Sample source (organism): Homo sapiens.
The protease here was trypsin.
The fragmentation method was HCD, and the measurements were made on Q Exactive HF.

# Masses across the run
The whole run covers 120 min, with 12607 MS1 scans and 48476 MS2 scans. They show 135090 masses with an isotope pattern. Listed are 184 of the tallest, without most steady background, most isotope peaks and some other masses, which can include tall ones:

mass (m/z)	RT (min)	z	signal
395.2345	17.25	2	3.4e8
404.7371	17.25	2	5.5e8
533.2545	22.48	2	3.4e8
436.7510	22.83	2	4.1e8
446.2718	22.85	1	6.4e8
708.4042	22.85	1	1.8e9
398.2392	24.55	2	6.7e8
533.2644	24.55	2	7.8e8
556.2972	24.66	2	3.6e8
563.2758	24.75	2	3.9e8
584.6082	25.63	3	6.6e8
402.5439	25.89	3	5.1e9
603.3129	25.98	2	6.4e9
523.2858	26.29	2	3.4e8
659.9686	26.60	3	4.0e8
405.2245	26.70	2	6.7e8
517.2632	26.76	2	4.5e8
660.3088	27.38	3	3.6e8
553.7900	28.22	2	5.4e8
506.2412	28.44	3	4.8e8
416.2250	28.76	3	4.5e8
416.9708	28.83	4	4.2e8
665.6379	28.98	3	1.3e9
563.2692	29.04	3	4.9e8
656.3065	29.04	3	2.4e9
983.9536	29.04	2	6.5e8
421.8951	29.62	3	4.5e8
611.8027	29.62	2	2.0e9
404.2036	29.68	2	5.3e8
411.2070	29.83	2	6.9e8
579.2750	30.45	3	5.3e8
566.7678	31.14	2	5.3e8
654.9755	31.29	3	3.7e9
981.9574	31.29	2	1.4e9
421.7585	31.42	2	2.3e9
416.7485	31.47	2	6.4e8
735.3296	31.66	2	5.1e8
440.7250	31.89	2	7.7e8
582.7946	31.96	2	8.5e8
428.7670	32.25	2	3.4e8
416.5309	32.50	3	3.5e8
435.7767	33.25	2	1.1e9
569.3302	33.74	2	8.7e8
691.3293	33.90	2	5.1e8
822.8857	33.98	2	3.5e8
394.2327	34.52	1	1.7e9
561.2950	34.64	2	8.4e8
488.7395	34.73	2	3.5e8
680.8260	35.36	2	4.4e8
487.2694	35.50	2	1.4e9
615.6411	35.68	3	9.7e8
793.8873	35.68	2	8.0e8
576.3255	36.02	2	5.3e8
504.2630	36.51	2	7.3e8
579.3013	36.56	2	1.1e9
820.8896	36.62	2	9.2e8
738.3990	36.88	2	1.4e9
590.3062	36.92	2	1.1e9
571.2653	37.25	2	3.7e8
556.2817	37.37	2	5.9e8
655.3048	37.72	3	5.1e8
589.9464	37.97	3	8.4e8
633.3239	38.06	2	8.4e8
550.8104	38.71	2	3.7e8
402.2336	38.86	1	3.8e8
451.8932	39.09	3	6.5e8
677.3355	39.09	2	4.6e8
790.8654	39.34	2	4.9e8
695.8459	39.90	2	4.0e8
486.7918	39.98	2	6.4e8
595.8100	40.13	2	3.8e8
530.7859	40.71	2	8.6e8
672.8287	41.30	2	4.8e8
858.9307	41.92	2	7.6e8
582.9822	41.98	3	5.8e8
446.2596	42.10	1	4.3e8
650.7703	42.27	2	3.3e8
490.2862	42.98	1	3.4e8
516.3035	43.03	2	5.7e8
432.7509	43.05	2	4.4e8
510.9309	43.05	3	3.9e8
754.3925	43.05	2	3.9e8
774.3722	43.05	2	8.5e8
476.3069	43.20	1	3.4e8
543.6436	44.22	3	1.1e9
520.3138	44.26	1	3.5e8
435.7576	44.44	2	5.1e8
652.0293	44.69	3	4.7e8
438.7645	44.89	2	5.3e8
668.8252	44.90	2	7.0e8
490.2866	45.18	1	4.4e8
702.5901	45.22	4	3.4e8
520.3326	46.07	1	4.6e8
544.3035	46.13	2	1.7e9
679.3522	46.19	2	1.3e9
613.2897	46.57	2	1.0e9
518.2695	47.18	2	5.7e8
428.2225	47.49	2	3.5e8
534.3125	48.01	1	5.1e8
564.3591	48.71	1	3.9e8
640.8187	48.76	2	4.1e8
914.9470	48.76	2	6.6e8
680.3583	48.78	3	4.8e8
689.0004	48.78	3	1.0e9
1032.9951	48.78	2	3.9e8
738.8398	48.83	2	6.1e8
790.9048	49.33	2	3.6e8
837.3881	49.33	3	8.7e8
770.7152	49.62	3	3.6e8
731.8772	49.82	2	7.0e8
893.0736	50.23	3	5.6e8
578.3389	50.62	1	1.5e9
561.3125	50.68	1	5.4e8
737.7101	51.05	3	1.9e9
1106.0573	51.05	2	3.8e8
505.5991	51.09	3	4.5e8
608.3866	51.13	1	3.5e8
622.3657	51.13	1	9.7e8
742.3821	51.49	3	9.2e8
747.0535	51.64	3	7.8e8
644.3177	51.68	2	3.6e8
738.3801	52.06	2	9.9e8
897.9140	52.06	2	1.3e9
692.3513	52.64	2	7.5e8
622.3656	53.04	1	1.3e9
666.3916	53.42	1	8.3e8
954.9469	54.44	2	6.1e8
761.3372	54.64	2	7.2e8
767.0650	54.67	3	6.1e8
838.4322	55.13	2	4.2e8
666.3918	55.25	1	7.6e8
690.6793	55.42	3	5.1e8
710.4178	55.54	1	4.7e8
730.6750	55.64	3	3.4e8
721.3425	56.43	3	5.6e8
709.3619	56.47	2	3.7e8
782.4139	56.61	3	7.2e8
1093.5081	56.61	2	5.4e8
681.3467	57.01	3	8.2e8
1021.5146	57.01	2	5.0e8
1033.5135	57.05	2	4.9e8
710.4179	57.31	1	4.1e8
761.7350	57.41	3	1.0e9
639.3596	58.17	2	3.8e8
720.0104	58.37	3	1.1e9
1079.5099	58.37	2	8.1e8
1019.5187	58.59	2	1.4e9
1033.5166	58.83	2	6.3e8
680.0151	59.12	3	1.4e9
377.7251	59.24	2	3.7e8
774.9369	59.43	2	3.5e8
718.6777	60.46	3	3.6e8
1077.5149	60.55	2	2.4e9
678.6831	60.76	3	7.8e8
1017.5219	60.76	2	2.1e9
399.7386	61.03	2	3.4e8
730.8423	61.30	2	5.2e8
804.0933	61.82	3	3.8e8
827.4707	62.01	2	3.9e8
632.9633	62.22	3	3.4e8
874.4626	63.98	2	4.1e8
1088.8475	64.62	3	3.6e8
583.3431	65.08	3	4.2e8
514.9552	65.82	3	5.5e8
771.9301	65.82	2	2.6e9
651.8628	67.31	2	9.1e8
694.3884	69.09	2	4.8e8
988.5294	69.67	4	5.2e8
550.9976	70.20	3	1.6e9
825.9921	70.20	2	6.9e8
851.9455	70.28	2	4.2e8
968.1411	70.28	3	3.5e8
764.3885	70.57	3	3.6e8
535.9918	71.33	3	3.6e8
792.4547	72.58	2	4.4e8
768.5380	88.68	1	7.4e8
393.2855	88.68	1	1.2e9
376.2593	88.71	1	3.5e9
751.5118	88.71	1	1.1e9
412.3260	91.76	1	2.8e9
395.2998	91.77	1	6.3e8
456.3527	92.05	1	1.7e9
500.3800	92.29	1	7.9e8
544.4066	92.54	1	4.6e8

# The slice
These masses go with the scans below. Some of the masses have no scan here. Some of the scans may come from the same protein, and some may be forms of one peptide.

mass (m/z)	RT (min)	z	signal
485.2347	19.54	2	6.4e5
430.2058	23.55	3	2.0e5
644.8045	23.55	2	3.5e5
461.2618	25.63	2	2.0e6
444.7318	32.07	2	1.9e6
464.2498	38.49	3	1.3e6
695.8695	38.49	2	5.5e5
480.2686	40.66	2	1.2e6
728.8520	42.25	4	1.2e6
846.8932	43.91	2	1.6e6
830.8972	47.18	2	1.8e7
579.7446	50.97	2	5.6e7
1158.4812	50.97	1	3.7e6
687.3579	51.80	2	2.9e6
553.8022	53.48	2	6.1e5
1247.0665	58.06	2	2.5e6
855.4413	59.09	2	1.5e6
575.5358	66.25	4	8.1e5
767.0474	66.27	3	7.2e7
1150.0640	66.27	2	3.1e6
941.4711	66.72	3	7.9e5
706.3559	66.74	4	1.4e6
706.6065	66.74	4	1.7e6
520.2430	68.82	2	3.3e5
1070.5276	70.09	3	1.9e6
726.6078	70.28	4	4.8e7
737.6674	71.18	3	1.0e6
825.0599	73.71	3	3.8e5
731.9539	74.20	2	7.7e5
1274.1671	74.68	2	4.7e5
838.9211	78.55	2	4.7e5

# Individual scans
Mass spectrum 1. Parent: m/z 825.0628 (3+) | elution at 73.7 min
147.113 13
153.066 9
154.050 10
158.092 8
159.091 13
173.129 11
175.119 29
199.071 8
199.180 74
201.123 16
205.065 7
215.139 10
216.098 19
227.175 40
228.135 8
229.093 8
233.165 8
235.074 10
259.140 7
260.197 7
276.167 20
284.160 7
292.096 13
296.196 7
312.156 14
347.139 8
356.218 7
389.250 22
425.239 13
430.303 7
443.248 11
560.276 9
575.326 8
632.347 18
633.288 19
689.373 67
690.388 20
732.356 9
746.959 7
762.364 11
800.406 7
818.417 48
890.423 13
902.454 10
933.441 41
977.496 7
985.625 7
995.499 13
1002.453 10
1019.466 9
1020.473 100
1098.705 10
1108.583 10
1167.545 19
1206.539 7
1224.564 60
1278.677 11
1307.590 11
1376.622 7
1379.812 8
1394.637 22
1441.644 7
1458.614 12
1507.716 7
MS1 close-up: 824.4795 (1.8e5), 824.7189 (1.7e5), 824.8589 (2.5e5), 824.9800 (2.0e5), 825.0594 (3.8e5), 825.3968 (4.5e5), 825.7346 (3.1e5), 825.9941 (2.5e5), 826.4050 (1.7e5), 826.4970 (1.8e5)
Peaks accounted for: {"y1 +R": 175.119, "y2 +T": 276.167, "y3 +L": 389.250, "y4 +W": 575.326, "y5 +G": 632.347, "y6 +G": 689.373, "y7 +E": 818.417, "y8 +D": 933.441, "y9 +S": 1020.473, "y10 +F": 1167.545, "y11 +G": 1224.564, "y13 +SM[+15.9949]": 1458.614, "b2 +LI": 227.175, "b3 +E": 356.218, "b4 +S": 443.248, "b8": 902.454, "y1-NH3": 158.092, "y2-NH3": 259.140, "y7-H2O": 800.406, "y9-H2O": 1002.453, "y11-H2O": 1206.539, "y13-CH4SO": 1394.637, "y14-CH4SO": 1507.716, "b4-H2O": 425.239, "a2": 199.180, "internal SL-CO": 173.129, "internal SL": 201.123, "internal M[+15.9949]G": 205.065, "internal LT": 215.139, "internal SQ": 216.098, "internal SM[+15.9949]": 235.074, "internal SM[+15.9949]G": 292.096, "internal SQM": 347.139, "imm(W)": 159.091}
Match: LIESLSQMLSM[+15.9949]GFSDEGGWLTR (prob. 90%); alternatively LIESLSQM[+15.9949]LSMGFSDEGGWLTR (prob. 10%)
Positional isomers that this scan does not fully resolve.
Protein: Sequestosome-1 (SQSTM1, Q13501)

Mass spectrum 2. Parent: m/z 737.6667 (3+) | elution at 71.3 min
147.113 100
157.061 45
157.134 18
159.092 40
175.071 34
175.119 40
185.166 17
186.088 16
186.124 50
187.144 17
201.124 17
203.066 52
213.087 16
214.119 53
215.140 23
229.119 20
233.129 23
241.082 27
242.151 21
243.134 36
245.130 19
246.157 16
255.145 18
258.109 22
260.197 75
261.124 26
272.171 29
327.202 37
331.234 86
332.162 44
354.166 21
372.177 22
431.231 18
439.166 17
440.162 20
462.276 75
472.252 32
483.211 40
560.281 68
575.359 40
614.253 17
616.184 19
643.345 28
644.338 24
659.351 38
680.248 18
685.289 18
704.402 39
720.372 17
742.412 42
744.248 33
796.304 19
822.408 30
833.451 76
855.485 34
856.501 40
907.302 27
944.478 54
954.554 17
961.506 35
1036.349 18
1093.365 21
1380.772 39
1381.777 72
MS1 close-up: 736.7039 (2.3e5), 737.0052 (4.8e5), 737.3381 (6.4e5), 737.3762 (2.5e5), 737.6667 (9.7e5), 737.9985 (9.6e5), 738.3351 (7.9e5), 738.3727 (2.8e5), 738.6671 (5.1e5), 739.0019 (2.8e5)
Peaks accounted for: {"y1 +K": 147.113, "y2 +L": 260.197, "y3 +A": 331.234, "y4 +M": 462.276, "y5 +L": 575.359, "y6 +E": 704.402, "y7 +E": 833.451, "y8 +Q": 961.506, "b2 +SD": 203.066, "b5 +LE[+23.9581]M[+15.9949]": 616.184, "b6 +Q": 744.248, "b7 +Y": 907.302, "b8 +E": 1036.349, "y8-NH3": 944.478, "y8-H2O^2": 472.252, "y11-NH3^2": 644.338, "b6-CH4SO": 680.248, "a2": 175.071, "internal EEL-H2O": 354.166, "internal EEL": 372.177, "internal M[+15.9949]QY": 439.166}
Match: SDLEM[+15.9949]QYETLQEELMALK and an aluminium ion in place of three protons (+23.958 Da), position not fixed by the fragments (prob. 90%)
Protein: Keratin, type I cytoskeletal 9 (KRT9, P35527) (or a close relative), a common contaminant

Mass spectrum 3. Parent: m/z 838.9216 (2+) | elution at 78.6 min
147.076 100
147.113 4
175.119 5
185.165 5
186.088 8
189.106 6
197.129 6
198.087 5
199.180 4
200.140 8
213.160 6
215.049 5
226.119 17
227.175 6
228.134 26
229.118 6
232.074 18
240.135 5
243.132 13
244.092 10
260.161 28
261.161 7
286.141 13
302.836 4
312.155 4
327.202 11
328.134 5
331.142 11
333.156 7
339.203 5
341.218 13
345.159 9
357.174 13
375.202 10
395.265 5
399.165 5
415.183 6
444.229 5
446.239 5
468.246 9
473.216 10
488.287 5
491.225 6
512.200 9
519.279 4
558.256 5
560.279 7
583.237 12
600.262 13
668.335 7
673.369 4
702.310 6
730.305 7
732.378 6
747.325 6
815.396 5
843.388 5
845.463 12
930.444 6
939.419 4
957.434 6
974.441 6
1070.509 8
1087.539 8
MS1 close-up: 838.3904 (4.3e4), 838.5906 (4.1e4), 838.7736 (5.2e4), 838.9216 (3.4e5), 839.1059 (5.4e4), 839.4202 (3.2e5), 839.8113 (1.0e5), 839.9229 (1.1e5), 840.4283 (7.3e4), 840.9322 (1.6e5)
Peaks accounted for: {"y1 +Q": 147.076, "y2 +I": 260.161, "y4 +QC": 491.225, "b3 +GDL": 286.141, "b4 +E": 415.183, "b6 +NA": 600.262, "b7 +F": 747.325, "b9 +LN": 974.441, "b10 +L": 1087.539, "y2-NH3": 243.132, "y3-H2O": 345.159, "y4-H2O": 473.216, "b5-NH3": 512.200, "b6-NH3": 583.237, "b7-NH3": 730.305, "b8-NH3": 843.388, "b9-NH3": 957.434, "b10-NH3": 1070.509, "internal LV-CO": 185.165, "internal NA": 186.088, "internal LN-CO": 200.140, "internal LV": 213.160, "internal LN": 228.134, "internal DL": 229.118, "internal QC": 232.074, "internal EN": 244.092, "internal FL": 261.161, "internal NLV": 327.202, "internal VQC": 331.142, "internal NAF": 333.156, "internal LNL": 341.218, "internal LEN": 357.174, "internal FLN": 375.202, "internal LVQC": 444.229, "internal NAFL": 446.239, "internal FLNL": 488.287}
Match: GDLENAFLNLVQCIQ (prob. 99%)
Protein: Annexin A2 (ANXA2, P07355)

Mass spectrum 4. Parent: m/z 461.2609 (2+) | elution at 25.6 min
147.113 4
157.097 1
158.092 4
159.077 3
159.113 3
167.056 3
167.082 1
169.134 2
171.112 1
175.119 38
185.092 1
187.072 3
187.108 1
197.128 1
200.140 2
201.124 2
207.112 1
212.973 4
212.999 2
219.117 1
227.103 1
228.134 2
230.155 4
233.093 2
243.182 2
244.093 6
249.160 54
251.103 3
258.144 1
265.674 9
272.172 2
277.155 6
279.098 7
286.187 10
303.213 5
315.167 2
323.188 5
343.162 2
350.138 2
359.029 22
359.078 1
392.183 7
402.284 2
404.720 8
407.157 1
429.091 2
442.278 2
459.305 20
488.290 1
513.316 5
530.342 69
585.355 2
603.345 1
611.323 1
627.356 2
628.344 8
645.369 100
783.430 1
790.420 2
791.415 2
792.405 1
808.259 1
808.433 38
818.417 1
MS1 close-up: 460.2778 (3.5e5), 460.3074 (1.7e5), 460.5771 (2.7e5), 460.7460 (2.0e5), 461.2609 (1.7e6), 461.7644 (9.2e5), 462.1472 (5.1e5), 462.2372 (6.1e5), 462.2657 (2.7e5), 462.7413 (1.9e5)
Peaks accounted for: {"y1 +R": 175.119, "y2 +K": 303.213, "y3 +V": 402.284, "y4 +G": 459.305, "y4^2": 230.155, "y5 +A": 530.342, "y5^2": 265.674, "y6 +D": 645.369, "y6^2": 323.188, "y7 +Y": 808.433, "y7^2": 404.720, "b2 +LY": 277.155, "b3 +D": 392.183, "y1-NH3": 158.092, "y2-NH3": 286.187, "y4-NH3": 442.278, "y5-NH3": 513.316, "y6-H2O": 627.356, "y6-NH3": 628.344, "y7-H2O": 790.420, "a2": 249.160, "internal GV": 157.097, "internal DA-CO": 159.077, "internal DA": 187.072, "internal AGV": 228.134, "internal DAG": 244.093, "internal YD-CO": 251.103, "internal YD": 279.098, "internal DAGV": 343.162, "internal YDA": 350.138, "internal YDAG": 407.157}
Match: LYDAGVKR (prob. 99%)
Protein: Annexin A2 (ANXA2, P07355) (or a close relative)

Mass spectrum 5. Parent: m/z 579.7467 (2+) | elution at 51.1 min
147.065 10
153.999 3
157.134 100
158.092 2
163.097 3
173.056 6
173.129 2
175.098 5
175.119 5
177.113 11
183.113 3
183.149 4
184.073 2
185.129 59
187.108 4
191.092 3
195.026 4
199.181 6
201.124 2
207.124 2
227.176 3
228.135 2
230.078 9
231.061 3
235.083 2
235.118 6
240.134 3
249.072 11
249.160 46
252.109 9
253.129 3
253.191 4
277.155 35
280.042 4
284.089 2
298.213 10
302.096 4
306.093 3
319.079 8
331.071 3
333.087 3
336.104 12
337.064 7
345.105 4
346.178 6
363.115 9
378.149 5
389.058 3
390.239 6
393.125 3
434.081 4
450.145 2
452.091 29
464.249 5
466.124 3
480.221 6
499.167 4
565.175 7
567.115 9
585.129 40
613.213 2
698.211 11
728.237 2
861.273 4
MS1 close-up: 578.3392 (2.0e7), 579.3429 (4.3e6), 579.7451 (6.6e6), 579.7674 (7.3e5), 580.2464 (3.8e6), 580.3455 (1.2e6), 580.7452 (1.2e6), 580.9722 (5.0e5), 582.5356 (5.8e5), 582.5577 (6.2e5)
Peaks accounted for: {"y2 +DD": 249.072, "y3 +G": 306.093, "y4 +G": 363.115, "y5 +C[+119.0041]": 585.129, "y6 +L": 698.211, "y7 +Y": 861.273, "b2 +AL": 185.129, "b3 +L": 298.213, "y2-H2O": 231.061, "y4-H2O": 345.105, "y5-H2O": 567.115, "a2": 157.134, "internal GD": 173.056, "internal LL-CO": 199.181, "internal LL": 227.176, "internal GGD": 230.078, "internal LY-CO": 249.160, "internal LY": 277.155, "internal C[+119.0041]G": 280.042, "internal LC[+119.0041]": 336.104, "internal C[+119.0041]GG": 337.064, "internal LLY": 390.239, "internal LC[+119.0041]G": 393.125, "internal LC[+119.0041]GG": 450.145, "internal C[+119.0041]GGD": 452.091, "internal YLC[+119.0041]": 499.167}
Match: ALLYLC[+119.0041]GGDD (prob. 90%)
Protein: Annexin A2 (ANXA2, P07355) (or a close relative)

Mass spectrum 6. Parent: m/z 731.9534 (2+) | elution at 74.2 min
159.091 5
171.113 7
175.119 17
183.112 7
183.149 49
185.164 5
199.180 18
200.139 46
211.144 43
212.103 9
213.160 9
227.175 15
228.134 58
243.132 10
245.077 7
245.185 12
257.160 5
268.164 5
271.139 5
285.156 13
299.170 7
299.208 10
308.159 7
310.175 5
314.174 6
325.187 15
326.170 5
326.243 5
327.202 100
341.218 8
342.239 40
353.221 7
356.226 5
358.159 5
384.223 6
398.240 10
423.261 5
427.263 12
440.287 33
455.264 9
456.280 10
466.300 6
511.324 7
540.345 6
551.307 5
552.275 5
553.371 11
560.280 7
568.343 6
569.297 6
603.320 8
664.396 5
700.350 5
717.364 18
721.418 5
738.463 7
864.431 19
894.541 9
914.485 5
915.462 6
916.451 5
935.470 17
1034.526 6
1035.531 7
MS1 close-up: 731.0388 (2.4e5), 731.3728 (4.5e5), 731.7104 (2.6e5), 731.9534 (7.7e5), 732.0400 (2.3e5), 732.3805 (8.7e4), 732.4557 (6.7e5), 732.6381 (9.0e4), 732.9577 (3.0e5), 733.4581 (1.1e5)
Peaks accounted for: {"y2 +LL": 245.185, "y3 +P": 342.239, "y4 +N": 456.280, "b2 +NL": 228.134, "b3 +V": 327.202, "b4 +L": 440.287, "b5 +I": 553.371, "b10": 894.541, "y2-H2O": 227.175, "b3-NH3": 310.175, "b4-NH3": 423.261, "b8-NH3": 721.418, "a2": 200.139, "a3": 299.208, "internal GI": 171.113, "internal PL-CO": 183.149, "internal LV-CO": 185.164, "internal PL": 211.144, "internal NP": 212.103, "internal LV": 213.160, "internal GGVG": 271.139, "internal GIN": 285.156, "internal IAGG": 299.170, "internal INP": 325.187, "internal LVL": 326.243, "internal VGIN": 384.223}
Match: NLVLIAGGVGINPLL (prob. 99%)
Protein: Oxidoreductase NAD-binding domain-containing protein 1 (OXNAD1, Q96HP4)

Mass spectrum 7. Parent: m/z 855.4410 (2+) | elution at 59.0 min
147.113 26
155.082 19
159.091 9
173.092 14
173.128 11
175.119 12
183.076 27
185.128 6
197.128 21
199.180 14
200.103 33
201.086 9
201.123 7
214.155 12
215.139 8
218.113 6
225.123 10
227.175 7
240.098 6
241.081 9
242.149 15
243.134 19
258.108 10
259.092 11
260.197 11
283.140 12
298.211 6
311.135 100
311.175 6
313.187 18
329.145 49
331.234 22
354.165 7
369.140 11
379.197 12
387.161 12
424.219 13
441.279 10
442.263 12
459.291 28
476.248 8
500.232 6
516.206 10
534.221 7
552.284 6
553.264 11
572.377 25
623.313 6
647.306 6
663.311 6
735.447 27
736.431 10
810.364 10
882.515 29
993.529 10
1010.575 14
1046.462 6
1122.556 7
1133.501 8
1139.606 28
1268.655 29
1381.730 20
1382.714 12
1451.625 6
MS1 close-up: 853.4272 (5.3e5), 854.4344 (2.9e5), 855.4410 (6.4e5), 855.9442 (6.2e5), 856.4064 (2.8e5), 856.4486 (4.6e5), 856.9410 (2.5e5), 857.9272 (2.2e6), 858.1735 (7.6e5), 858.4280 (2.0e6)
Peaks accounted for: {"y1 +K": 147.113, "y2 +L": 260.197, "y3 +A": 331.234, "y4 +Q": 459.291, "y5 +L": 572.377, "y6 +Y": 735.447, "y7 +F": 882.515, "y8 +Q": 1010.575, "y9 +E": 1139.606, "y10 +E": 1268.655, "y11 +L": 1381.730, "b2 +EA": 201.086, "b3 +Q": 329.145, "y4-H2O": 441.279, "y4-NH3": 442.263, "y8-NH3": 993.529, "b2-H2O": 183.076, "b3-H2O": 311.135, "b4-H2O": 424.219, "b5-H2O": 553.264, "b7-H2O": 810.364, "a2": 173.092, "internal AL": 185.128, "internal AQ": 200.103, "internal QL-CO": 214.155, "internal LE-CO": 215.139, "internal LE-H2O": 225.123, "internal EQ-H2O": 240.098, "internal EE-H2O": 241.081, "internal QL": 242.149, "internal LE": 243.134, "internal EQ": 258.108, "internal EE": 259.092, "internal AQL": 313.187, "internal YLQA": 476.248, "internal QLEE": 500.232, "internal EEQF": 534.221, "internal QFYL": 552.284}
Match: EAQLEEQFYLQALK (prob. 99%)
Protein: Serine--tRNA ligase, mitochondrial (SARS2, Q9NP81)

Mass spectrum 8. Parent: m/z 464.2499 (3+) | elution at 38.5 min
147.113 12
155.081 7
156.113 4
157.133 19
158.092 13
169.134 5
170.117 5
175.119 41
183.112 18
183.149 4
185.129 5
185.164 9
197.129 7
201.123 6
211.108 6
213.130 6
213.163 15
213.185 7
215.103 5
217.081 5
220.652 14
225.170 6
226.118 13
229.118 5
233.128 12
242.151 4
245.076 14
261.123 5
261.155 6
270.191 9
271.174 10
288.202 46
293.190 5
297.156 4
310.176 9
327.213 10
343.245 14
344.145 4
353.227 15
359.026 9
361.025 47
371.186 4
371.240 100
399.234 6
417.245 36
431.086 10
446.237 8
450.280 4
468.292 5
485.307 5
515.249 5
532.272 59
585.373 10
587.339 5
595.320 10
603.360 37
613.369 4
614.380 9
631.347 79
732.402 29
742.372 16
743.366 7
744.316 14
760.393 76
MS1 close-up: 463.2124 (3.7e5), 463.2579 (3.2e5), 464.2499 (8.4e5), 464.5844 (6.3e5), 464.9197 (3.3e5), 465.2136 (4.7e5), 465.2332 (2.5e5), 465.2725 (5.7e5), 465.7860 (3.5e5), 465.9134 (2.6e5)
Peaks accounted for: {"y1 +R": 175.119, "y2 +L": 288.202, "y3 +E": 417.245, "y4 +D": 532.272, "b2 +RL": 270.191, "b3 +T": 371.240, "b4 +P": 468.292, "b6 +YE": 760.393, "y1-NH3": 158.092, "y2-NH3": 271.174, "y3-H2O": 399.234, "y4-NH3": 515.249, "y6-H2O": 742.372, "b3-H2O": 353.227, "b4-H2O": 450.280, "b6-NH3": 743.366, "a3": 343.245, "a6": 732.402, "internal EV-CO": 201.123, "internal EV-H2O": 211.108, "internal VD": 215.103, "internal DE-CO": 217.081, "internal EV": 229.118, "internal PY-CO": 233.128, "internal DE": 245.076, "internal PY": 261.123, "internal EVD": 344.145}
Match: RLTPYEVDELR (prob. 99%)
Protein: Probable ATP-dependent RNA helicase DDX17 (DDX17, Q92841)

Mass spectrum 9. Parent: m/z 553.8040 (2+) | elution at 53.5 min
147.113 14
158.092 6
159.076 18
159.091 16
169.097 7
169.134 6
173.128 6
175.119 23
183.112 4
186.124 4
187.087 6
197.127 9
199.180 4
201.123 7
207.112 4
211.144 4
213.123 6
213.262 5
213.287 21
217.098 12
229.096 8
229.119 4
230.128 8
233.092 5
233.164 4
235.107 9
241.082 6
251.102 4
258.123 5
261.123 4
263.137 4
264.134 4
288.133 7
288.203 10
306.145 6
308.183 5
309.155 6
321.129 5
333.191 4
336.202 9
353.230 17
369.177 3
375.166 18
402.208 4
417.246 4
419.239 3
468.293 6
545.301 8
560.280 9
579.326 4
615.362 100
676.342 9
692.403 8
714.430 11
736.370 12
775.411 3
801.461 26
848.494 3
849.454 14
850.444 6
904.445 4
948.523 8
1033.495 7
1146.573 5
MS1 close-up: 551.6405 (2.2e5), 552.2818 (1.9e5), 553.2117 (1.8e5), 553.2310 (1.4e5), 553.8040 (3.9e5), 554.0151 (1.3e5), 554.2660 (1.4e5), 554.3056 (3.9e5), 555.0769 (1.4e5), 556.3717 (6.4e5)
Peaks accounted for: {"y2 +PF": 263.137, "y3 +R": 419.239, "y5 +PV": 615.362, "y5^2": 308.183, "y6 +V": 714.430, "y7 +S": 801.461, "y8 +F": 948.523, "b2 +SA": 159.076, "b3 +F": 306.145, "y3-NH3": 402.208, "b3-H2O": 288.133, "b4-H2O": 375.166, "internal PVR": 353.230}
Match: SAFSVPVRPF (prob. 99%)
Protein: Butyrophilin subfamily 2 member A1 (BTN2A1, Q7KYR7) (or a close relative)

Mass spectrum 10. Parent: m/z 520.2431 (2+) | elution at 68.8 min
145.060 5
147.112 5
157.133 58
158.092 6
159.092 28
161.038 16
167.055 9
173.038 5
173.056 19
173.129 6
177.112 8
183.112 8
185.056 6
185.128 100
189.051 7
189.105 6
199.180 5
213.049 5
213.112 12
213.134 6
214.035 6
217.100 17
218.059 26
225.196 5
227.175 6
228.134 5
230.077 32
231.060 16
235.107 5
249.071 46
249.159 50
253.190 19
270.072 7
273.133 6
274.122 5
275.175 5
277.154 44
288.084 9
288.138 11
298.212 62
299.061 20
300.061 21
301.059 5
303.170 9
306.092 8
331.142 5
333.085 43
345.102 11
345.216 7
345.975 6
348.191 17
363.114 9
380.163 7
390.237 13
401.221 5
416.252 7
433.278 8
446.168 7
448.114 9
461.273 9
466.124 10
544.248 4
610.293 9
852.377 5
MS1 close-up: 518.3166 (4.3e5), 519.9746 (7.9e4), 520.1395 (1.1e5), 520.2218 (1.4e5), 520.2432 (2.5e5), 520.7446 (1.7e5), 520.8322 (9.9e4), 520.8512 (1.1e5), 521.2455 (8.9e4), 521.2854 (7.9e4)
Relative to scan 5, the neutral mass is about 119.01 Da lighter. Shared peaks include scan 5's b2, b3, y2, y3 and y4. Moved by the same mass: that scan's y5 to 466.124.
Peaks accounted for: {"y2 +DD": 249.071, "y3 +G": 306.092, "y4 +G": 363.114, "y5 +C": 466.124, "b2 +AL": 185.128, "b3 +L": 298.212, "b4 +Y": 461.273, "y2-H2O": 231.060, "y3-H2O": 288.084, "y4-H2O": 345.102, "y5-H2O": 448.114, "a2": 157.133, "a4": 433.278, "internal CGG": 218.059, "internal GGD": 230.077, "internal LCG": 274.122, "internal LCGG": 331.142, "internal CGGD": 333.085, "internal YLC": 380.163, "internal LLY": 390.237}
Match: ALLYLCGGDD (prob. 99%)
Protein: Annexin A2 (ANXA2, P07355) (or a close relative)

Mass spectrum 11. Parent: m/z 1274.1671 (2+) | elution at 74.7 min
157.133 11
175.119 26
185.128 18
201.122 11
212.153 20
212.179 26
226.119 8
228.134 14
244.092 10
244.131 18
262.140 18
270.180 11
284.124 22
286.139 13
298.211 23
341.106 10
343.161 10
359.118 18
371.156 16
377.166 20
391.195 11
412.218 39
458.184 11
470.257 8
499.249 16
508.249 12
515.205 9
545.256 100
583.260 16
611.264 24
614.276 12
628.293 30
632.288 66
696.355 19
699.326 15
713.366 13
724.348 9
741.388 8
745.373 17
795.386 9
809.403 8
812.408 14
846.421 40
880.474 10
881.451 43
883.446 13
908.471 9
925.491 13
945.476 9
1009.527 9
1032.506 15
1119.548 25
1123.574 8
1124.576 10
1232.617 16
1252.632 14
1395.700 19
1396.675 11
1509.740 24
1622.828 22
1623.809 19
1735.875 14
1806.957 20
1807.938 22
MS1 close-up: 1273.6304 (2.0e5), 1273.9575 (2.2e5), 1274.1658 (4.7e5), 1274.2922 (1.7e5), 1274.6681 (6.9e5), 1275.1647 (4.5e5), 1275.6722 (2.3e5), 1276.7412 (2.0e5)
Peaks accounted for: {"y14": 1622.828, "y16 +AI": 1806.957, "y21^2": 1123.574, "b2 +LS": 201.122, "b8": 741.388, "b9 +A": 812.408, "b10 +I": 925.491}
Match: LSTPSASPAIPPLVHCADKSLPW[+31.9898]K (prob. 15%); alternatively LSTPSASPAIPPLVHC[+31.9898]ADKSLPWK (prob. 10%)
Positional isomers that this scan does not fully resolve.
Protein: BCL-6 corepressor (BCOR, Q6W2J9), if the peptide is right

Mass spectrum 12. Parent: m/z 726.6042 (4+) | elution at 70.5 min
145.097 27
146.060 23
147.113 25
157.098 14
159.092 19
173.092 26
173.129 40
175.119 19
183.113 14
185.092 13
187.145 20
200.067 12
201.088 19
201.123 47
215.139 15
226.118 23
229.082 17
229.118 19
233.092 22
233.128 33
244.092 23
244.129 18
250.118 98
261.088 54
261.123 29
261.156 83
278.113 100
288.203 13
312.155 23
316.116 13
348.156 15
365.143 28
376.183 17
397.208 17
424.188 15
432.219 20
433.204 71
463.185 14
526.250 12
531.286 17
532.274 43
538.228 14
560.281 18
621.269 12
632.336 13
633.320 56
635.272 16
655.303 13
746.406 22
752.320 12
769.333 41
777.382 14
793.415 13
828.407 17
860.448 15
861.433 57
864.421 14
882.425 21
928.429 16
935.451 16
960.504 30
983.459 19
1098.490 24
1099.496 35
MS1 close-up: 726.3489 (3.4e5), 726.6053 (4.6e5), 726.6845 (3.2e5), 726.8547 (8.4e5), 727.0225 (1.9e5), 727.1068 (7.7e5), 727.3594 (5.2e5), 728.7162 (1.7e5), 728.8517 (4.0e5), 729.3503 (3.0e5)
Peaks accounted for: {"y1 +K": 147.113, "y2 +N": 261.156, "y3 +N[+0.9840]": 376.183, "y4 +G": 433.204, "y5 +V": 532.274, "y6 +T": 633.320, "y7 +L": 746.406, "y8 +D": 861.433, "y9 +V": 960.504, "b2 +NY": 278.113, "b3 +S": 365.143, "y2-NH3": 244.129, "b2-NH3": 261.088, "b9-H2O": 1098.490, "a2": 250.118, "internal VG": 157.098, "internal TV-CO": 173.129, "internal TV-H2O": 183.113, "internal SP": 185.092, "internal TI-CO": 187.145, "internal TV": 201.123, "internal TI": 215.139, "internal ID": 229.118, "internal PY-CO": 233.128, "internal DQ": 244.092, "internal PY": 261.123, "internal YSP": 348.156, "internal PYY": 424.188, "internal PYYN": 538.228}
Match: NYSPYYNTIDDLKDQIVDLTVGN[+0.9840]NK (prob. 85%)
Protein: Keratin, type I cytoskeletal 9 (KRT9, P35527) (or a close relative), a common contaminant

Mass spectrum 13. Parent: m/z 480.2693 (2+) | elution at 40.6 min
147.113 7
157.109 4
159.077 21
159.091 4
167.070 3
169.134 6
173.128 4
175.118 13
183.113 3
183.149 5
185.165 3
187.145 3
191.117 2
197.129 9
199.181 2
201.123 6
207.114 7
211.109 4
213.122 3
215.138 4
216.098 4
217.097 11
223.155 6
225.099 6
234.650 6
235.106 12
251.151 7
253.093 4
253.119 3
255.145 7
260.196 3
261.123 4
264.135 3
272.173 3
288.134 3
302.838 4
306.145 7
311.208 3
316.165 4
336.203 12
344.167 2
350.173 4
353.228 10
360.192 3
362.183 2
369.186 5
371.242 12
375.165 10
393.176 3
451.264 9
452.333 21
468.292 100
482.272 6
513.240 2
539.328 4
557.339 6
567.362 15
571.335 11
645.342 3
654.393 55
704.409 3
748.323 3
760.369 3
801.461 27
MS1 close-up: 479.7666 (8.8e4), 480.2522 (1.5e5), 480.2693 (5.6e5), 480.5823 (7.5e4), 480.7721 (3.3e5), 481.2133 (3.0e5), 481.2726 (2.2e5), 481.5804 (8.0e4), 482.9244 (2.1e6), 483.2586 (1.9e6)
Relative to scan 9, this peptide measures about 147.07 Da lighter. Shared peaks include that scan's b2 and b3. Shifted by that mass, divided by the ion's charge: that scan's y3 to 272.173 (y2 here), y5 to 468.292 (y4 here), y5^2 to 234.650 (y4^2 here), y6 to 567.362 (y5 here), y7 to 654.393 (y6 here).
Peaks accounted for: {"y2 +RP": 272.173, "y3 +V": 371.242, "y4 +P": 468.292, "y4^2": 234.650, "y5 +V": 567.362, "y6 +S": 654.393, "y7 +F": 801.461, "b2 +SA": 159.077, "b3 +F": 306.145, "b4 +S": 393.176, "y2-NH3": 255.145, "y3-H2O": 353.228, "y4-NH3": 451.264, "b3-H2O": 288.134, "b4-H2O": 375.165, "internal VP-CO": 169.134, "internal VP": 197.129, "internal FS-CO": 207.114, "internal FS-H2O": 217.097, "internal FS": 235.106}
Match: SAFSVPVRP (prob. 99%)
Protein: Butyrophilin subfamily 2 member A1 (BTN2A1, Q7KYR7) (or a close relative)

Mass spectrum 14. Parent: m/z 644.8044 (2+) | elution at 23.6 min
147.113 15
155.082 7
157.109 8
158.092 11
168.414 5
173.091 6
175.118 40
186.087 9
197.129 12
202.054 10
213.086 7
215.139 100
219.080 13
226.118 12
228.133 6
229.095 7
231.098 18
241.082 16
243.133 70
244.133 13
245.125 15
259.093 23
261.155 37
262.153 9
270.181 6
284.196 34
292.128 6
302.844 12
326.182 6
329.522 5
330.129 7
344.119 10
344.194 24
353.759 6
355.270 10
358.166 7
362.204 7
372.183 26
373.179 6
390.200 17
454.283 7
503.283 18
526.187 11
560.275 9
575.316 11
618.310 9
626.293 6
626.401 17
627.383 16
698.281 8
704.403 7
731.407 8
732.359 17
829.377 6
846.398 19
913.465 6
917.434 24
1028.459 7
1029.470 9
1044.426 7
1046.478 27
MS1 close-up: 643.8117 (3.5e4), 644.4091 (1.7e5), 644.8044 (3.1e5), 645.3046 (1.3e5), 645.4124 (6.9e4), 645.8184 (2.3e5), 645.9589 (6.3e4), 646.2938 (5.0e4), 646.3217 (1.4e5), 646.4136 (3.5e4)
Peaks accounted for: {"y1 +K": 147.113, "y2 +N": 261.155, "y3 +E": 390.200, "y4 +L": 503.283, "y5 +D": 618.310, "y6 +N": 732.359, "y7 +N": 846.398, "y8 +A": 917.434, "y9 +E": 1046.478, "b2 +LE": 243.133, "b3 +E": 372.183, "b9": 1028.459, "y2-NH3": 244.133, "y6-NH3^2": 358.166, "y7-NH3": 829.377, "a2": 215.139, "internal AN-CO": 158.092, "internal AN": 186.087, "internal NN": 229.095, "internal EE-CO": 231.098, "internal EE-H2O": 241.082, "internal EE": 259.093, "internal EEA": 330.129, "internal NND": 344.119, "b9 isotope": 1029.470}
Match: LEEANNDLENK (prob. 99%)
Protein: Keratin, type I cytoskeletal 9 (KRT9, P35527) (or a close relative), a common contaminant

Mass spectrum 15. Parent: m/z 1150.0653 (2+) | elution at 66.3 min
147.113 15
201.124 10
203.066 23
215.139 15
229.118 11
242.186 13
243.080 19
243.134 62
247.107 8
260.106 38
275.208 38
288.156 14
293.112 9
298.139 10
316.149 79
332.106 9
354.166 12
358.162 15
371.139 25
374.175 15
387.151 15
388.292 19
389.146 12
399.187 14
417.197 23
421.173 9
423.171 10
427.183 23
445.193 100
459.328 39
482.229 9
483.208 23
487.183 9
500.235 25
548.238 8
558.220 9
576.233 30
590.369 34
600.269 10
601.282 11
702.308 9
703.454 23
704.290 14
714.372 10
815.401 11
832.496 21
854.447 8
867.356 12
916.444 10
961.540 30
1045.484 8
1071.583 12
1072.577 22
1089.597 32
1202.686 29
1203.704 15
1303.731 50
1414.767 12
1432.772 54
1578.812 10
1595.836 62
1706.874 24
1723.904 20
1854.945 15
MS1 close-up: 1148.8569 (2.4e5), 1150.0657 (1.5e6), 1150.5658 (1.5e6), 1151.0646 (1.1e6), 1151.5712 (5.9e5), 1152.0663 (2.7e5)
Peaks accounted for: {"y1 +K": 147.113, "y2 +K": 275.208, "y3 +L": 388.292, "y4 +A": 459.328, "y5 +M": 590.369, "y6 +L": 703.454, "y7 +E": 832.496, "y8 +E": 961.540, "y9 +Q": 1089.597, "y10 +L": 1202.686, "y11 +T": 1303.731, "y12 +E": 1432.772, "y13 +Y": 1595.836, "y14 +Q": 1723.904, "y15 +M": 1854.945, "b2 +SD": 203.066, "b3 +L": 316.149, "b4 +E": 445.193, "b5 +M": 576.233, "b6 +Q": 704.290, "b7 +Y": 867.356, "y9-H2O": 1071.583, "y9-NH3": 1072.577, "y12-H2O": 1414.767, "y13-NH3": 1578.812, "y14-NH3": 1706.874, "b3-H2O": 298.139, "b4-H2O": 427.183, "b5-H2O": 558.220, "a3": 288.156, "a4": 417.197, "a5": 548.238, "internal DL-CO": 201.124, "internal TL": 215.139, "internal DL": 229.118, "internal LK": 242.186, "internal LE": 243.134, "internal MQ": 260.106, "internal YE": 293.112, "internal DLE": 358.162, "internal EMQ-H2O": 371.139, "internal LEM": 374.175, "internal QEE": 387.151, "internal EMQ": 389.146, "internal QYE": 421.173, "internal MQY": 423.171, "internal LQEE": 500.235}
Match: SDLEMQYETLQEELMALKK (prob. 99%)
Protein: Keratin, type I cytoskeletal 9 (KRT9, P35527) (or a close relative), a common contaminant

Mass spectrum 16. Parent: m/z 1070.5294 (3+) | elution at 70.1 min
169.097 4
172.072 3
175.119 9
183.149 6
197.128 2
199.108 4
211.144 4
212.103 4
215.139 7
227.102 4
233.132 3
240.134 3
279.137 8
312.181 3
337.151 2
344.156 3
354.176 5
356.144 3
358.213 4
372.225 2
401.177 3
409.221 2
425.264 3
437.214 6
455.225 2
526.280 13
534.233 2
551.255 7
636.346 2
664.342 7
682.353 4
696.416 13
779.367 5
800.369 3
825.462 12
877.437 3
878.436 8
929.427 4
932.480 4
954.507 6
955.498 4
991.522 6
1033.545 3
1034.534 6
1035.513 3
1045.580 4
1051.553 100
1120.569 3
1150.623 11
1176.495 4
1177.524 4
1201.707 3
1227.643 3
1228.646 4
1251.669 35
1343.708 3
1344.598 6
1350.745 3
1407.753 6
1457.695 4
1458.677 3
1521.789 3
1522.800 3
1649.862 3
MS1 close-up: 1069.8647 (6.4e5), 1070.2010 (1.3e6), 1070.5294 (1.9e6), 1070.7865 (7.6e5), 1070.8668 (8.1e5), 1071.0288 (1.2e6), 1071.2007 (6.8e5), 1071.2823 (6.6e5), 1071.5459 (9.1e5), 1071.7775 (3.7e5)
Peaks accounted for: {"y1 +R": 175.119, "y2 +H": 312.181, "y3 +L": 425.264, "y6 +GLT": 696.416, "y7 +E": 825.462, "y8 +E": 954.507, "y9 +P": 1051.553, "y9^2": 526.280, "y10 +V": 1150.623, "y11 +T": 1251.669, "y12 +V": 1350.745, "y13 +G": 1407.753, "y14 +N": 1521.789, "y16 +GA": 1649.862, "y9-H2O": 1033.545, "y9-NH3": 1034.534, "internal PA": 169.097, "internal NG": 172.072, "internal PI-CO": 183.149, "internal VP": 197.128, "internal PE-CO": 199.108, "internal PI": 211.144, "internal LT": 215.139, "internal PE": 227.102, "internal TGAN": 344.156, "internal PEE": 356.144, "internal PIF": 358.213, "y14 isotope": 1522.800}
Match: LGCEDSPIFICPALTGANGVTVPEEGLTLHR (prob. 90%)
Protein: Butyrophilin subfamily 2 member A1 (BTN2A1, Q7KYR7)

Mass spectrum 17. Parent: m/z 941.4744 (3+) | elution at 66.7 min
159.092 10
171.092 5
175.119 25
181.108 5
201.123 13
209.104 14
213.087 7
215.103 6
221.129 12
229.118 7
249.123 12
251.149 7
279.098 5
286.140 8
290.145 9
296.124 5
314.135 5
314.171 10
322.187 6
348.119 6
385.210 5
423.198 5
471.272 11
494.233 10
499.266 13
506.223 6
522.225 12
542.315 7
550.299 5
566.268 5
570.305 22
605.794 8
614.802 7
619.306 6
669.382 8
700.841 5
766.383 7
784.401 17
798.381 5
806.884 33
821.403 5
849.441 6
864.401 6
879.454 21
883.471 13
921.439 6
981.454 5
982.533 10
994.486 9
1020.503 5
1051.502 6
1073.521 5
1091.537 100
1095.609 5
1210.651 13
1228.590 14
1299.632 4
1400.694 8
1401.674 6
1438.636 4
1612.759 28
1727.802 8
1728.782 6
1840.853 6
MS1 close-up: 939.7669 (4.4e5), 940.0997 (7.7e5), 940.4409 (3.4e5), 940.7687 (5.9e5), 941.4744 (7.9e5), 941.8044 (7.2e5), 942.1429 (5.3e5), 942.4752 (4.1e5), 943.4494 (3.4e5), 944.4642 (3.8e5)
Peaks accounted for: {"y1 +R": 175.119, "y2 +D": 290.145, "y4 +SE": 506.223, "y5 +L": 619.306, "y6 +F": 766.383, "y7 +L": 879.454, "y8 +D": 994.486, "y9 +P": 1091.537, "y10 +H": 1228.590, "y10^2": 614.802, "y11 +A": 1299.632, "y12 +T": 1400.694, "y12^2": 700.841, "y14 +PD": 1612.759, "y14^2": 806.884, "y15 +D": 1727.802, "y15^2": 864.401, "y16 +L": 1840.853, "b2 +TF": 249.123, "b4 +LH": 499.266, "b5 +A": 570.305, "b6 +V": 669.382, "b7 +D": 784.401, "b8 +V": 883.471, "b9 +V": 982.533, "b10 +L": 1095.609, "b11 +D": 1210.651, "y9-H2O": 1073.521, "y10-H2O^2": 605.794, "y14-NH3^2": 798.381, "a2": 221.129, "a4": 471.272, "internal HA-CO": 181.108, "internal LS": 201.123, "internal HA": 209.104, "internal DP": 213.087, "internal VD": 215.103, "internal LD": 229.118, "internal LH": 251.149, "internal AVD": 286.140, "internal PDT-H2O": 296.124, "internal PDT": 314.135, "internal VDV": 314.171, "internal LHA": 322.187, "internal AVDV": 385.210, "internal HAVD": 423.198}
Match: TFLHAVDVVLDPDTAHPDLFLSEDR (prob. 99%)
Protein: Butyrophilin subfamily 2 member A1 (BTN2A1, Q7KYR7)

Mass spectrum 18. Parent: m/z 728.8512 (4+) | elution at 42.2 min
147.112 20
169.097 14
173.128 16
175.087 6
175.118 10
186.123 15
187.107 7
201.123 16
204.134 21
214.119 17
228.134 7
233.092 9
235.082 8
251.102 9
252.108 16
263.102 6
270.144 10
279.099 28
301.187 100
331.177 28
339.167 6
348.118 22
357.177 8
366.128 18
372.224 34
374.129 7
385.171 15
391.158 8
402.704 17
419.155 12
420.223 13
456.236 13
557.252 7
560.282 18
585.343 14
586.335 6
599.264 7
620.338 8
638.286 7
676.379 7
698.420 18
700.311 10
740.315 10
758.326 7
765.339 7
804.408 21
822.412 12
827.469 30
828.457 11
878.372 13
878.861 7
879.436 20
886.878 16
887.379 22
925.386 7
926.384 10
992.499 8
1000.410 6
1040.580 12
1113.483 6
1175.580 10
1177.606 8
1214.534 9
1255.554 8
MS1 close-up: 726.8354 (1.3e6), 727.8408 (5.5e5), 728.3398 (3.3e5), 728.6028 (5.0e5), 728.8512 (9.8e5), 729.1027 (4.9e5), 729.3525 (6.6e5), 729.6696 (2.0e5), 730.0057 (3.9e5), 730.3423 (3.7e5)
Peaks accounted for: {"y1 +K": 147.112, "y2 +G": 204.134, "y3 +P": 301.187, "y4 +A": 372.224, "y6 +NV": 585.343, "y7 +I": 698.420, "y8 +E": 827.469, "y10 +NV": 1040.580, "b2 +NH": 252.108, "b5 +KEE": 638.286, "b8 +M[+15.9949]SQ": 1000.410, "b9 +L": 1113.483, "b9^2": 557.252, "b10 +T": 1214.534, "b12^2 +GQ": 700.311, "b16^2": 886.878, "y2-H2O": 186.123, "y2-NH3": 187.107, "b2-NH3": 235.082, "b10-NH3^2": 599.264, "b16-NH3^2": 878.372, "internal AP": 169.097, "internal VN": 214.119, "internal IN": 228.134, "internal EIN-H2O": 339.167, "internal EIN": 357.177, "internal NSGD": 374.129, "b16^2 isotope": 887.379}
Match: NHKEEM[+15.9949]SQLTGQNSGDVNVEINVAPGK isolated at M+1 (prob. 85%)
Protein: Keratin, type I cytoskeletal 9 (KRT9, P35527) (or a close relative), a common contaminant

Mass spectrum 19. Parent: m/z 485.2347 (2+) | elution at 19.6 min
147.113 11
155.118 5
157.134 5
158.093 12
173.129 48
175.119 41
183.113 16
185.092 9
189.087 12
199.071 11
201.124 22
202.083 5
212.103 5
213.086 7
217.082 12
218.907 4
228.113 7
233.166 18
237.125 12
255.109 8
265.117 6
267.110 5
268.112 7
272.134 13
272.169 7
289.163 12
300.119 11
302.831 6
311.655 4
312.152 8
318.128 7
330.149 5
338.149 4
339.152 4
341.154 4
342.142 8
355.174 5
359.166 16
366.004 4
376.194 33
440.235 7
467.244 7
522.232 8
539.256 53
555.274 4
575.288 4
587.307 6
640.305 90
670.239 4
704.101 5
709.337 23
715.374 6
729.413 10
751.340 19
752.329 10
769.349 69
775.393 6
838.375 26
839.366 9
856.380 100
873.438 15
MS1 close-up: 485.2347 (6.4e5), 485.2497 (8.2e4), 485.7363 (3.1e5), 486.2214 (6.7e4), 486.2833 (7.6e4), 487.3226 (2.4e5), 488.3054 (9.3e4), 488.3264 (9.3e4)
Peaks accounted for: {"y1 +R": 175.119, "y2 +N": 289.163, "y3 +S": 376.194, "y4 +Y": 539.256, "y5 +T": 640.305, "y6 +E": 769.349, "y7 +S": 856.380, "b2 +LS": 201.124, "y1-NH3": 158.093, "y2-NH3": 272.134, "y3-NH3": 359.166, "y4-NH3": 522.232, "y5-H2O^2": 311.655, "y6-H2O": 751.340, "y6-NH3": 752.329, "y7-H2O": 838.375, "b2-H2O": 183.113, "b3-H2O": 312.152, "a2": 173.129, "internal SE-CO": 189.087, "internal SE-H2O": 199.071, "internal SN": 202.083, "internal SE": 217.082, "internal TY-CO": 237.125, "internal TY": 265.117, "internal SET-H2O": 300.119, "internal SET": 318.128}
Match: LSETYSNR (prob. 99%)
Protein: Ubiquinone biosynthesis monooxygenase COQ6, mitochondrial (COQ6, Q9Y2Z9)

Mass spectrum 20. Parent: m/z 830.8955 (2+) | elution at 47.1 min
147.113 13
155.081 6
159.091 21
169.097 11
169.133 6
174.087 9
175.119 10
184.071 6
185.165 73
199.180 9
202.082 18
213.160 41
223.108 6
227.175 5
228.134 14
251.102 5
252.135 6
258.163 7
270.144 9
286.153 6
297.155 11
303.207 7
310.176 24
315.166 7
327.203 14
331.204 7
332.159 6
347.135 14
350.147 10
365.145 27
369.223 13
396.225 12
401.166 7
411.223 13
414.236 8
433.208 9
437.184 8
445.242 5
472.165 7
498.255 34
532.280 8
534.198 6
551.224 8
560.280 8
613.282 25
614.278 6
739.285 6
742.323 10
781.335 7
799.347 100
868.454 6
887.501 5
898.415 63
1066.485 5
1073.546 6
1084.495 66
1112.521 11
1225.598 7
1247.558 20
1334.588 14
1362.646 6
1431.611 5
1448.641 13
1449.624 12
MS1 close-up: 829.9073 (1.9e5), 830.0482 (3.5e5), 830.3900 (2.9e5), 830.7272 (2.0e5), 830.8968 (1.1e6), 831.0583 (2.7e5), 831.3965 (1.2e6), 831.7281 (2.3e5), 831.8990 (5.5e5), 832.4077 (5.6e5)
Peaks accounted for: {"y1 +K": 147.113, "y2 +Y": 310.176, "y3 +T": 411.223, "y4 +S": 498.255, "y5 +D": 613.282, "y6 +E": 742.323, "y7 +G": 799.347, "y8 +V": 898.415, "y9 +W": 1084.495, "y10 +Y": 1247.558, "y11 +S": 1334.588, "y12 +N": 1448.641, "b2 +VL": 213.160, "b3 +N": 327.203, "b4 +S": 414.236, "y7-H2O": 781.335, "y9-H2O": 1066.485, "y12-NH3": 1431.611, "b4-H2O": 396.225, "a2": 185.165, "internal NS-CO": 174.087, "internal NS-H2O": 184.071, "internal NS": 202.082, "internal SY-CO": 223.108, "internal LN": 228.134, "internal SY": 251.102, "internal WV": 286.153, "internal LNS-H2O": 297.155, "internal LNS": 315.166, "internal NSY-H2O": 347.135, "internal YW": 350.147, "internal NSY": 365.145, "internal VGED": 401.166, "internal SYW": 437.184, "internal NSYW": 551.224, "imm(W)": 159.091}
Match: VLNSYWVGEDSTYK (prob. 99%)
Protein: Large ribosomal subunit protein eL15 (RPL15, P61313)

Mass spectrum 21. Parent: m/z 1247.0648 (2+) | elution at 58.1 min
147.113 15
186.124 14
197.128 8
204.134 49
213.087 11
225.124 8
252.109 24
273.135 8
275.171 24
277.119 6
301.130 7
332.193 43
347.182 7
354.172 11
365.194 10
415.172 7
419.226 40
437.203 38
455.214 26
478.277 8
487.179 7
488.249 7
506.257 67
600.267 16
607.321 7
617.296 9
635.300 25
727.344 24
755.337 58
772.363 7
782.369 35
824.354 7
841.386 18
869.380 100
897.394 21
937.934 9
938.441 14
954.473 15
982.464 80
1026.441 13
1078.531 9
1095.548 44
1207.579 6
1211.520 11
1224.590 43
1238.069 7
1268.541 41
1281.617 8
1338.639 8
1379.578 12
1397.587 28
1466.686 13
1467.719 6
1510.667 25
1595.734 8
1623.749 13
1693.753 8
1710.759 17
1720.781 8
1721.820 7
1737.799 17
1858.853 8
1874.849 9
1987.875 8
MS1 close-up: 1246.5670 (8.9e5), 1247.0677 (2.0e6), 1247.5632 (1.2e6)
Peaks accounted for: nothing assigned
Match: none found

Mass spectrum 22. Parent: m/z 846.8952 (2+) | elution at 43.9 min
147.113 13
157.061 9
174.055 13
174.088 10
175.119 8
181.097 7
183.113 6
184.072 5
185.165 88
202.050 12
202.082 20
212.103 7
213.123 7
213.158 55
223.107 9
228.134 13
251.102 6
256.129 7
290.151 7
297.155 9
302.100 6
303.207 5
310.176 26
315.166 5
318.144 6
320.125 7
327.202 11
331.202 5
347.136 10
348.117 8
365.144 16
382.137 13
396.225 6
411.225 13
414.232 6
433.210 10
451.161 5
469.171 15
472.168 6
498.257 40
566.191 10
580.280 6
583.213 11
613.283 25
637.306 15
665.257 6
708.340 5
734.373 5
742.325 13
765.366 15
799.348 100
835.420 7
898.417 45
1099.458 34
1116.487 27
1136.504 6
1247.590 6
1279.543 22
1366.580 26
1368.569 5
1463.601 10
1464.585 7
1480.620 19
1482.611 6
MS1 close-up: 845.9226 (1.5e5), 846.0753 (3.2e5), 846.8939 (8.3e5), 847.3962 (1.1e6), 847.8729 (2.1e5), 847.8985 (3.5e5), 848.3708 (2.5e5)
Against scan 20, this peptide measures about 32.00 Da heavier. The peaks in common include that scan's y1, y2, y3, y4, y5, y6, y7 and y8. Shifted by that mass: scan 20's y9 to 1116.487, y10 to 1279.543, y11 to 1366.580, y12 to 1480.620.
Peaks accounted for: {"y1 +K": 147.113, "y2 +Y": 310.176, "y3 +T": 411.225, "y4 +S": 498.257, "y5 +D": 613.283, "y6 +E": 742.325, "y7 +G": 799.348, "y8 +V": 898.417, "y9 +W[+31.9898]": 1116.487, "y10 +Y": 1279.543, "y11 +S": 1366.580, "y12 +N": 1480.620, "b2 +VL": 213.158, "b3 +N": 327.202, "b4 +S": 414.232, "y9-NH3": 1099.458, "y12-NH3": 1463.601, "b4-H2O": 396.225, "a2": 185.165, "internal NS-CO": 174.088, "internal NS-H2O": 184.072, "internal NS": 202.082, "internal SY-CO": 223.107, "internal LN": 228.134, "internal SY": 251.102, "internal W[+31.9898]V-CO": 290.151, "internal LNS-H2O": 297.155, "internal GED": 302.100, "internal LNS": 315.166, "internal W[+31.9898]V": 318.144, "internal NSY-H2O": 347.136, "internal NSY": 365.144, "internal YW[+31.9898]": 382.137, "internal SYW[+31.9898]-H2O": 451.161, "internal SYW[+31.9898]": 469.171, "internal NSYW[+31.9898]": 583.213}
Match: VLNSYW[+31.9898]VGEDSTYK (prob. 90%)
Protein: Large ribosomal subunit protein eL15 (RPL15, P61313)

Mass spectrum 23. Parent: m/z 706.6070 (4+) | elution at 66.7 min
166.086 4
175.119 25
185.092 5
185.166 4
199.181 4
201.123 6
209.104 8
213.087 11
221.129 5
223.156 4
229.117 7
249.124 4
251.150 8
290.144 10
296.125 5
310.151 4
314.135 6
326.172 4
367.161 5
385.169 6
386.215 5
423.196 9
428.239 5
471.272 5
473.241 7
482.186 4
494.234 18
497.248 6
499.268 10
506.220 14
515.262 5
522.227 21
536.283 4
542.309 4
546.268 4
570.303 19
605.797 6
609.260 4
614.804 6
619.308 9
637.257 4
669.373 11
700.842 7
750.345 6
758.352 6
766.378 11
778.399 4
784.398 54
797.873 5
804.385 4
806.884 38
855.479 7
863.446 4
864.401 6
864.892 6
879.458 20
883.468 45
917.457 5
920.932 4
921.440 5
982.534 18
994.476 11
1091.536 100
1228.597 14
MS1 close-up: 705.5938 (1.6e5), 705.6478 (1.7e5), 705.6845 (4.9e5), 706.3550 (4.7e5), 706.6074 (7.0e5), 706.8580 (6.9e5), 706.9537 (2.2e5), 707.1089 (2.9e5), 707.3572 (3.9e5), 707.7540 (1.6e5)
Peaks accounted for: {"y1 +R": 175.119, "y2 +D": 290.144, "y4 +SE": 506.220, "y5 +L": 619.308, "y5^2": 310.151, "y6 +F": 766.378, "y7 +L": 879.458, "y8 +D": 994.476, "y9 +P": 1091.536, "y9^2": 546.268, "y10 +H": 1228.597, "y10^2": 614.804, "y12^2 +TA": 700.842, "y13^2 +D": 758.352, "y14^2 +P": 806.884, "y15^2 +D": 864.401, "y16^2 +L": 920.932, "b2 +TF": 249.124, "b4 +LH": 499.268, "b5 +A": 570.303, "b6 +V": 669.373, "b7 +D": 784.398, "b8 +V": 883.468, "b9 +V": 982.534, "y10-H2O^2": 605.797, "y14-H2O^2": 797.873, "a2": 221.129, "a4": 471.272, "a5": 542.309, "internal DP-CO": 185.092, "internal LS": 201.123, "internal HA": 209.104, "internal DP": 213.087, "internal LH-CO": 223.156, "internal LD": 229.117, "internal LH": 251.150, "internal PDT-H2O": 296.125, "internal PDT": 314.135, "internal LDP": 326.172, "internal PDTA": 385.169, "internal HAVD": 423.196, "internal PDLF": 473.241, "internal PDTAH": 522.227, "y16^2 isotope": 921.440}
Match: TFLHAVDVVLDPDTAHPDLFLSEDR isolated at M+1 (prob. 99%)
Protein: Butyrophilin subfamily 2 member A1 (BTN2A1, Q7KYR7)

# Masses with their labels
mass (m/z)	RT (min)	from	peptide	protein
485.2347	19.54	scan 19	LSETYSNR	COQ6
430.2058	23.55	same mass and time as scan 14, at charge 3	LEEANNDLENK	KRT9 (or a close relative), a contaminant
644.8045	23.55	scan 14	LEEANNDLENK	KRT9 (or a close relative), a contaminant
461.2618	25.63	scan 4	LYDAGVKR	ANXA2 (or a close relative)
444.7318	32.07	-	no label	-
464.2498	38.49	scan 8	RLTPYEVDELR	DDX17
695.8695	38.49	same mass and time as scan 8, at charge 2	RLTPYEVDELR	DDX17
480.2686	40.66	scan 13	SAFSVPVRP	BTN2A1 (or a close relative)
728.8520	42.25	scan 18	NHKEEM[+15.9949]SQLTGQNSGDVNVEINVAPGK isolated at M+1	KRT9 (or a close relative), a contaminant
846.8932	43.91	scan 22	VLNSYW[+31.9898]VGEDSTYK	RPL15
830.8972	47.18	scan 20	VLNSYWVGEDSTYK	RPL15
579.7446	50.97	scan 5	ALLYLC[+119.0041]GGDD	ANXA2 (or a close relative)
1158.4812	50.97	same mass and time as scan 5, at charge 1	ALLYLC[+119.0041]GGDD	ANXA2 (or a close relative)
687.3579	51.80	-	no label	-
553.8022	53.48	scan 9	SAFSVPVRPF	BTN2A1 (or a close relative)
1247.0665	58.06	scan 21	no label	-
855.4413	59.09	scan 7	EAQLEEQFYLQALK	SARS2
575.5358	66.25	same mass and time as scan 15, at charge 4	SDLEMQYETLQEELMALKK	KRT9 (or a close relative), a contaminant
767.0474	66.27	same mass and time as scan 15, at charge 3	SDLEMQYETLQEELMALKK	KRT9 (or a close relative), a contaminant
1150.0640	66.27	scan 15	SDLEMQYETLQEELMALKK	KRT9 (or a close relative), a contaminant
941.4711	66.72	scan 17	TFLHAVDVVLDPDTAHPDLFLSEDR	BTN2A1
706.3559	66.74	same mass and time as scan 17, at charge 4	TFLHAVDVVLDPDTAHPDLFLSEDR	BTN2A1
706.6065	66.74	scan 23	TFLHAVDVVLDPDTAHPDLFLSEDR isolated at M+1	BTN2A1
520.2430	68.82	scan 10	ALLYLCGGDD	ANXA2 (or a close relative)
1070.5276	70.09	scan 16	LGCEDSPIFICPALTGANGVTVPEEGLTLHR	BTN2A1
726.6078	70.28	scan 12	NYSPYYNTIDDLKDQIVDLTVGN[+0.9840]NK	KRT9 (or a close relative), a contaminant
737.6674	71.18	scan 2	SDLEM[+15.9949]QYETLQEELMALK with an aluminium ion in place of three protons (+23.958 Da); the site is not settled	KRT9 (or a close relative), a contaminant
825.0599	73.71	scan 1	LIESLSQMLSM[+15.9949]GFSDEGGWLTR (site uncertain)	SQSTM1
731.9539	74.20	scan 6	NLVLIAGGVGINPLL	OXNAD1
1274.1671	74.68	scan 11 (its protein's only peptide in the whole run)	LSTPSASPAIPPLVHCADKSLPW[+31.9898]K (only a guess)	BCOR, if the peptide is right (rests on one peptide)
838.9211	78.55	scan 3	GDLENAFLNLVQCIQ	ANXA2

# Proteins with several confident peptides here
- Scans 2, 12, 14, 15 and 18: 5 peptides of Keratin, type I cytoskeletal 9 (KRT9, P35527), a common contaminant. These scans cover residues 174-184, 200-224 and 272-317 of its 623 residues.
- Scans 3, 4, 5 and 10: 3 peptides of Annexin A2 (ANXA2, P07355). These scans cover residues 198-205, 250-264 and 330-339 of its 339 residues. 2 of the peptides could also come from a close relative.
- Scans 9, 13, 16, 17 and 23: 4 peptides of Butyrophilin subfamily 2 member A1 (BTN2A1, Q7KYR7). These scans cover residues 323-347, 478-487 and 490-520 of its 527 residues. 2 of the peptides could also come from a close relative.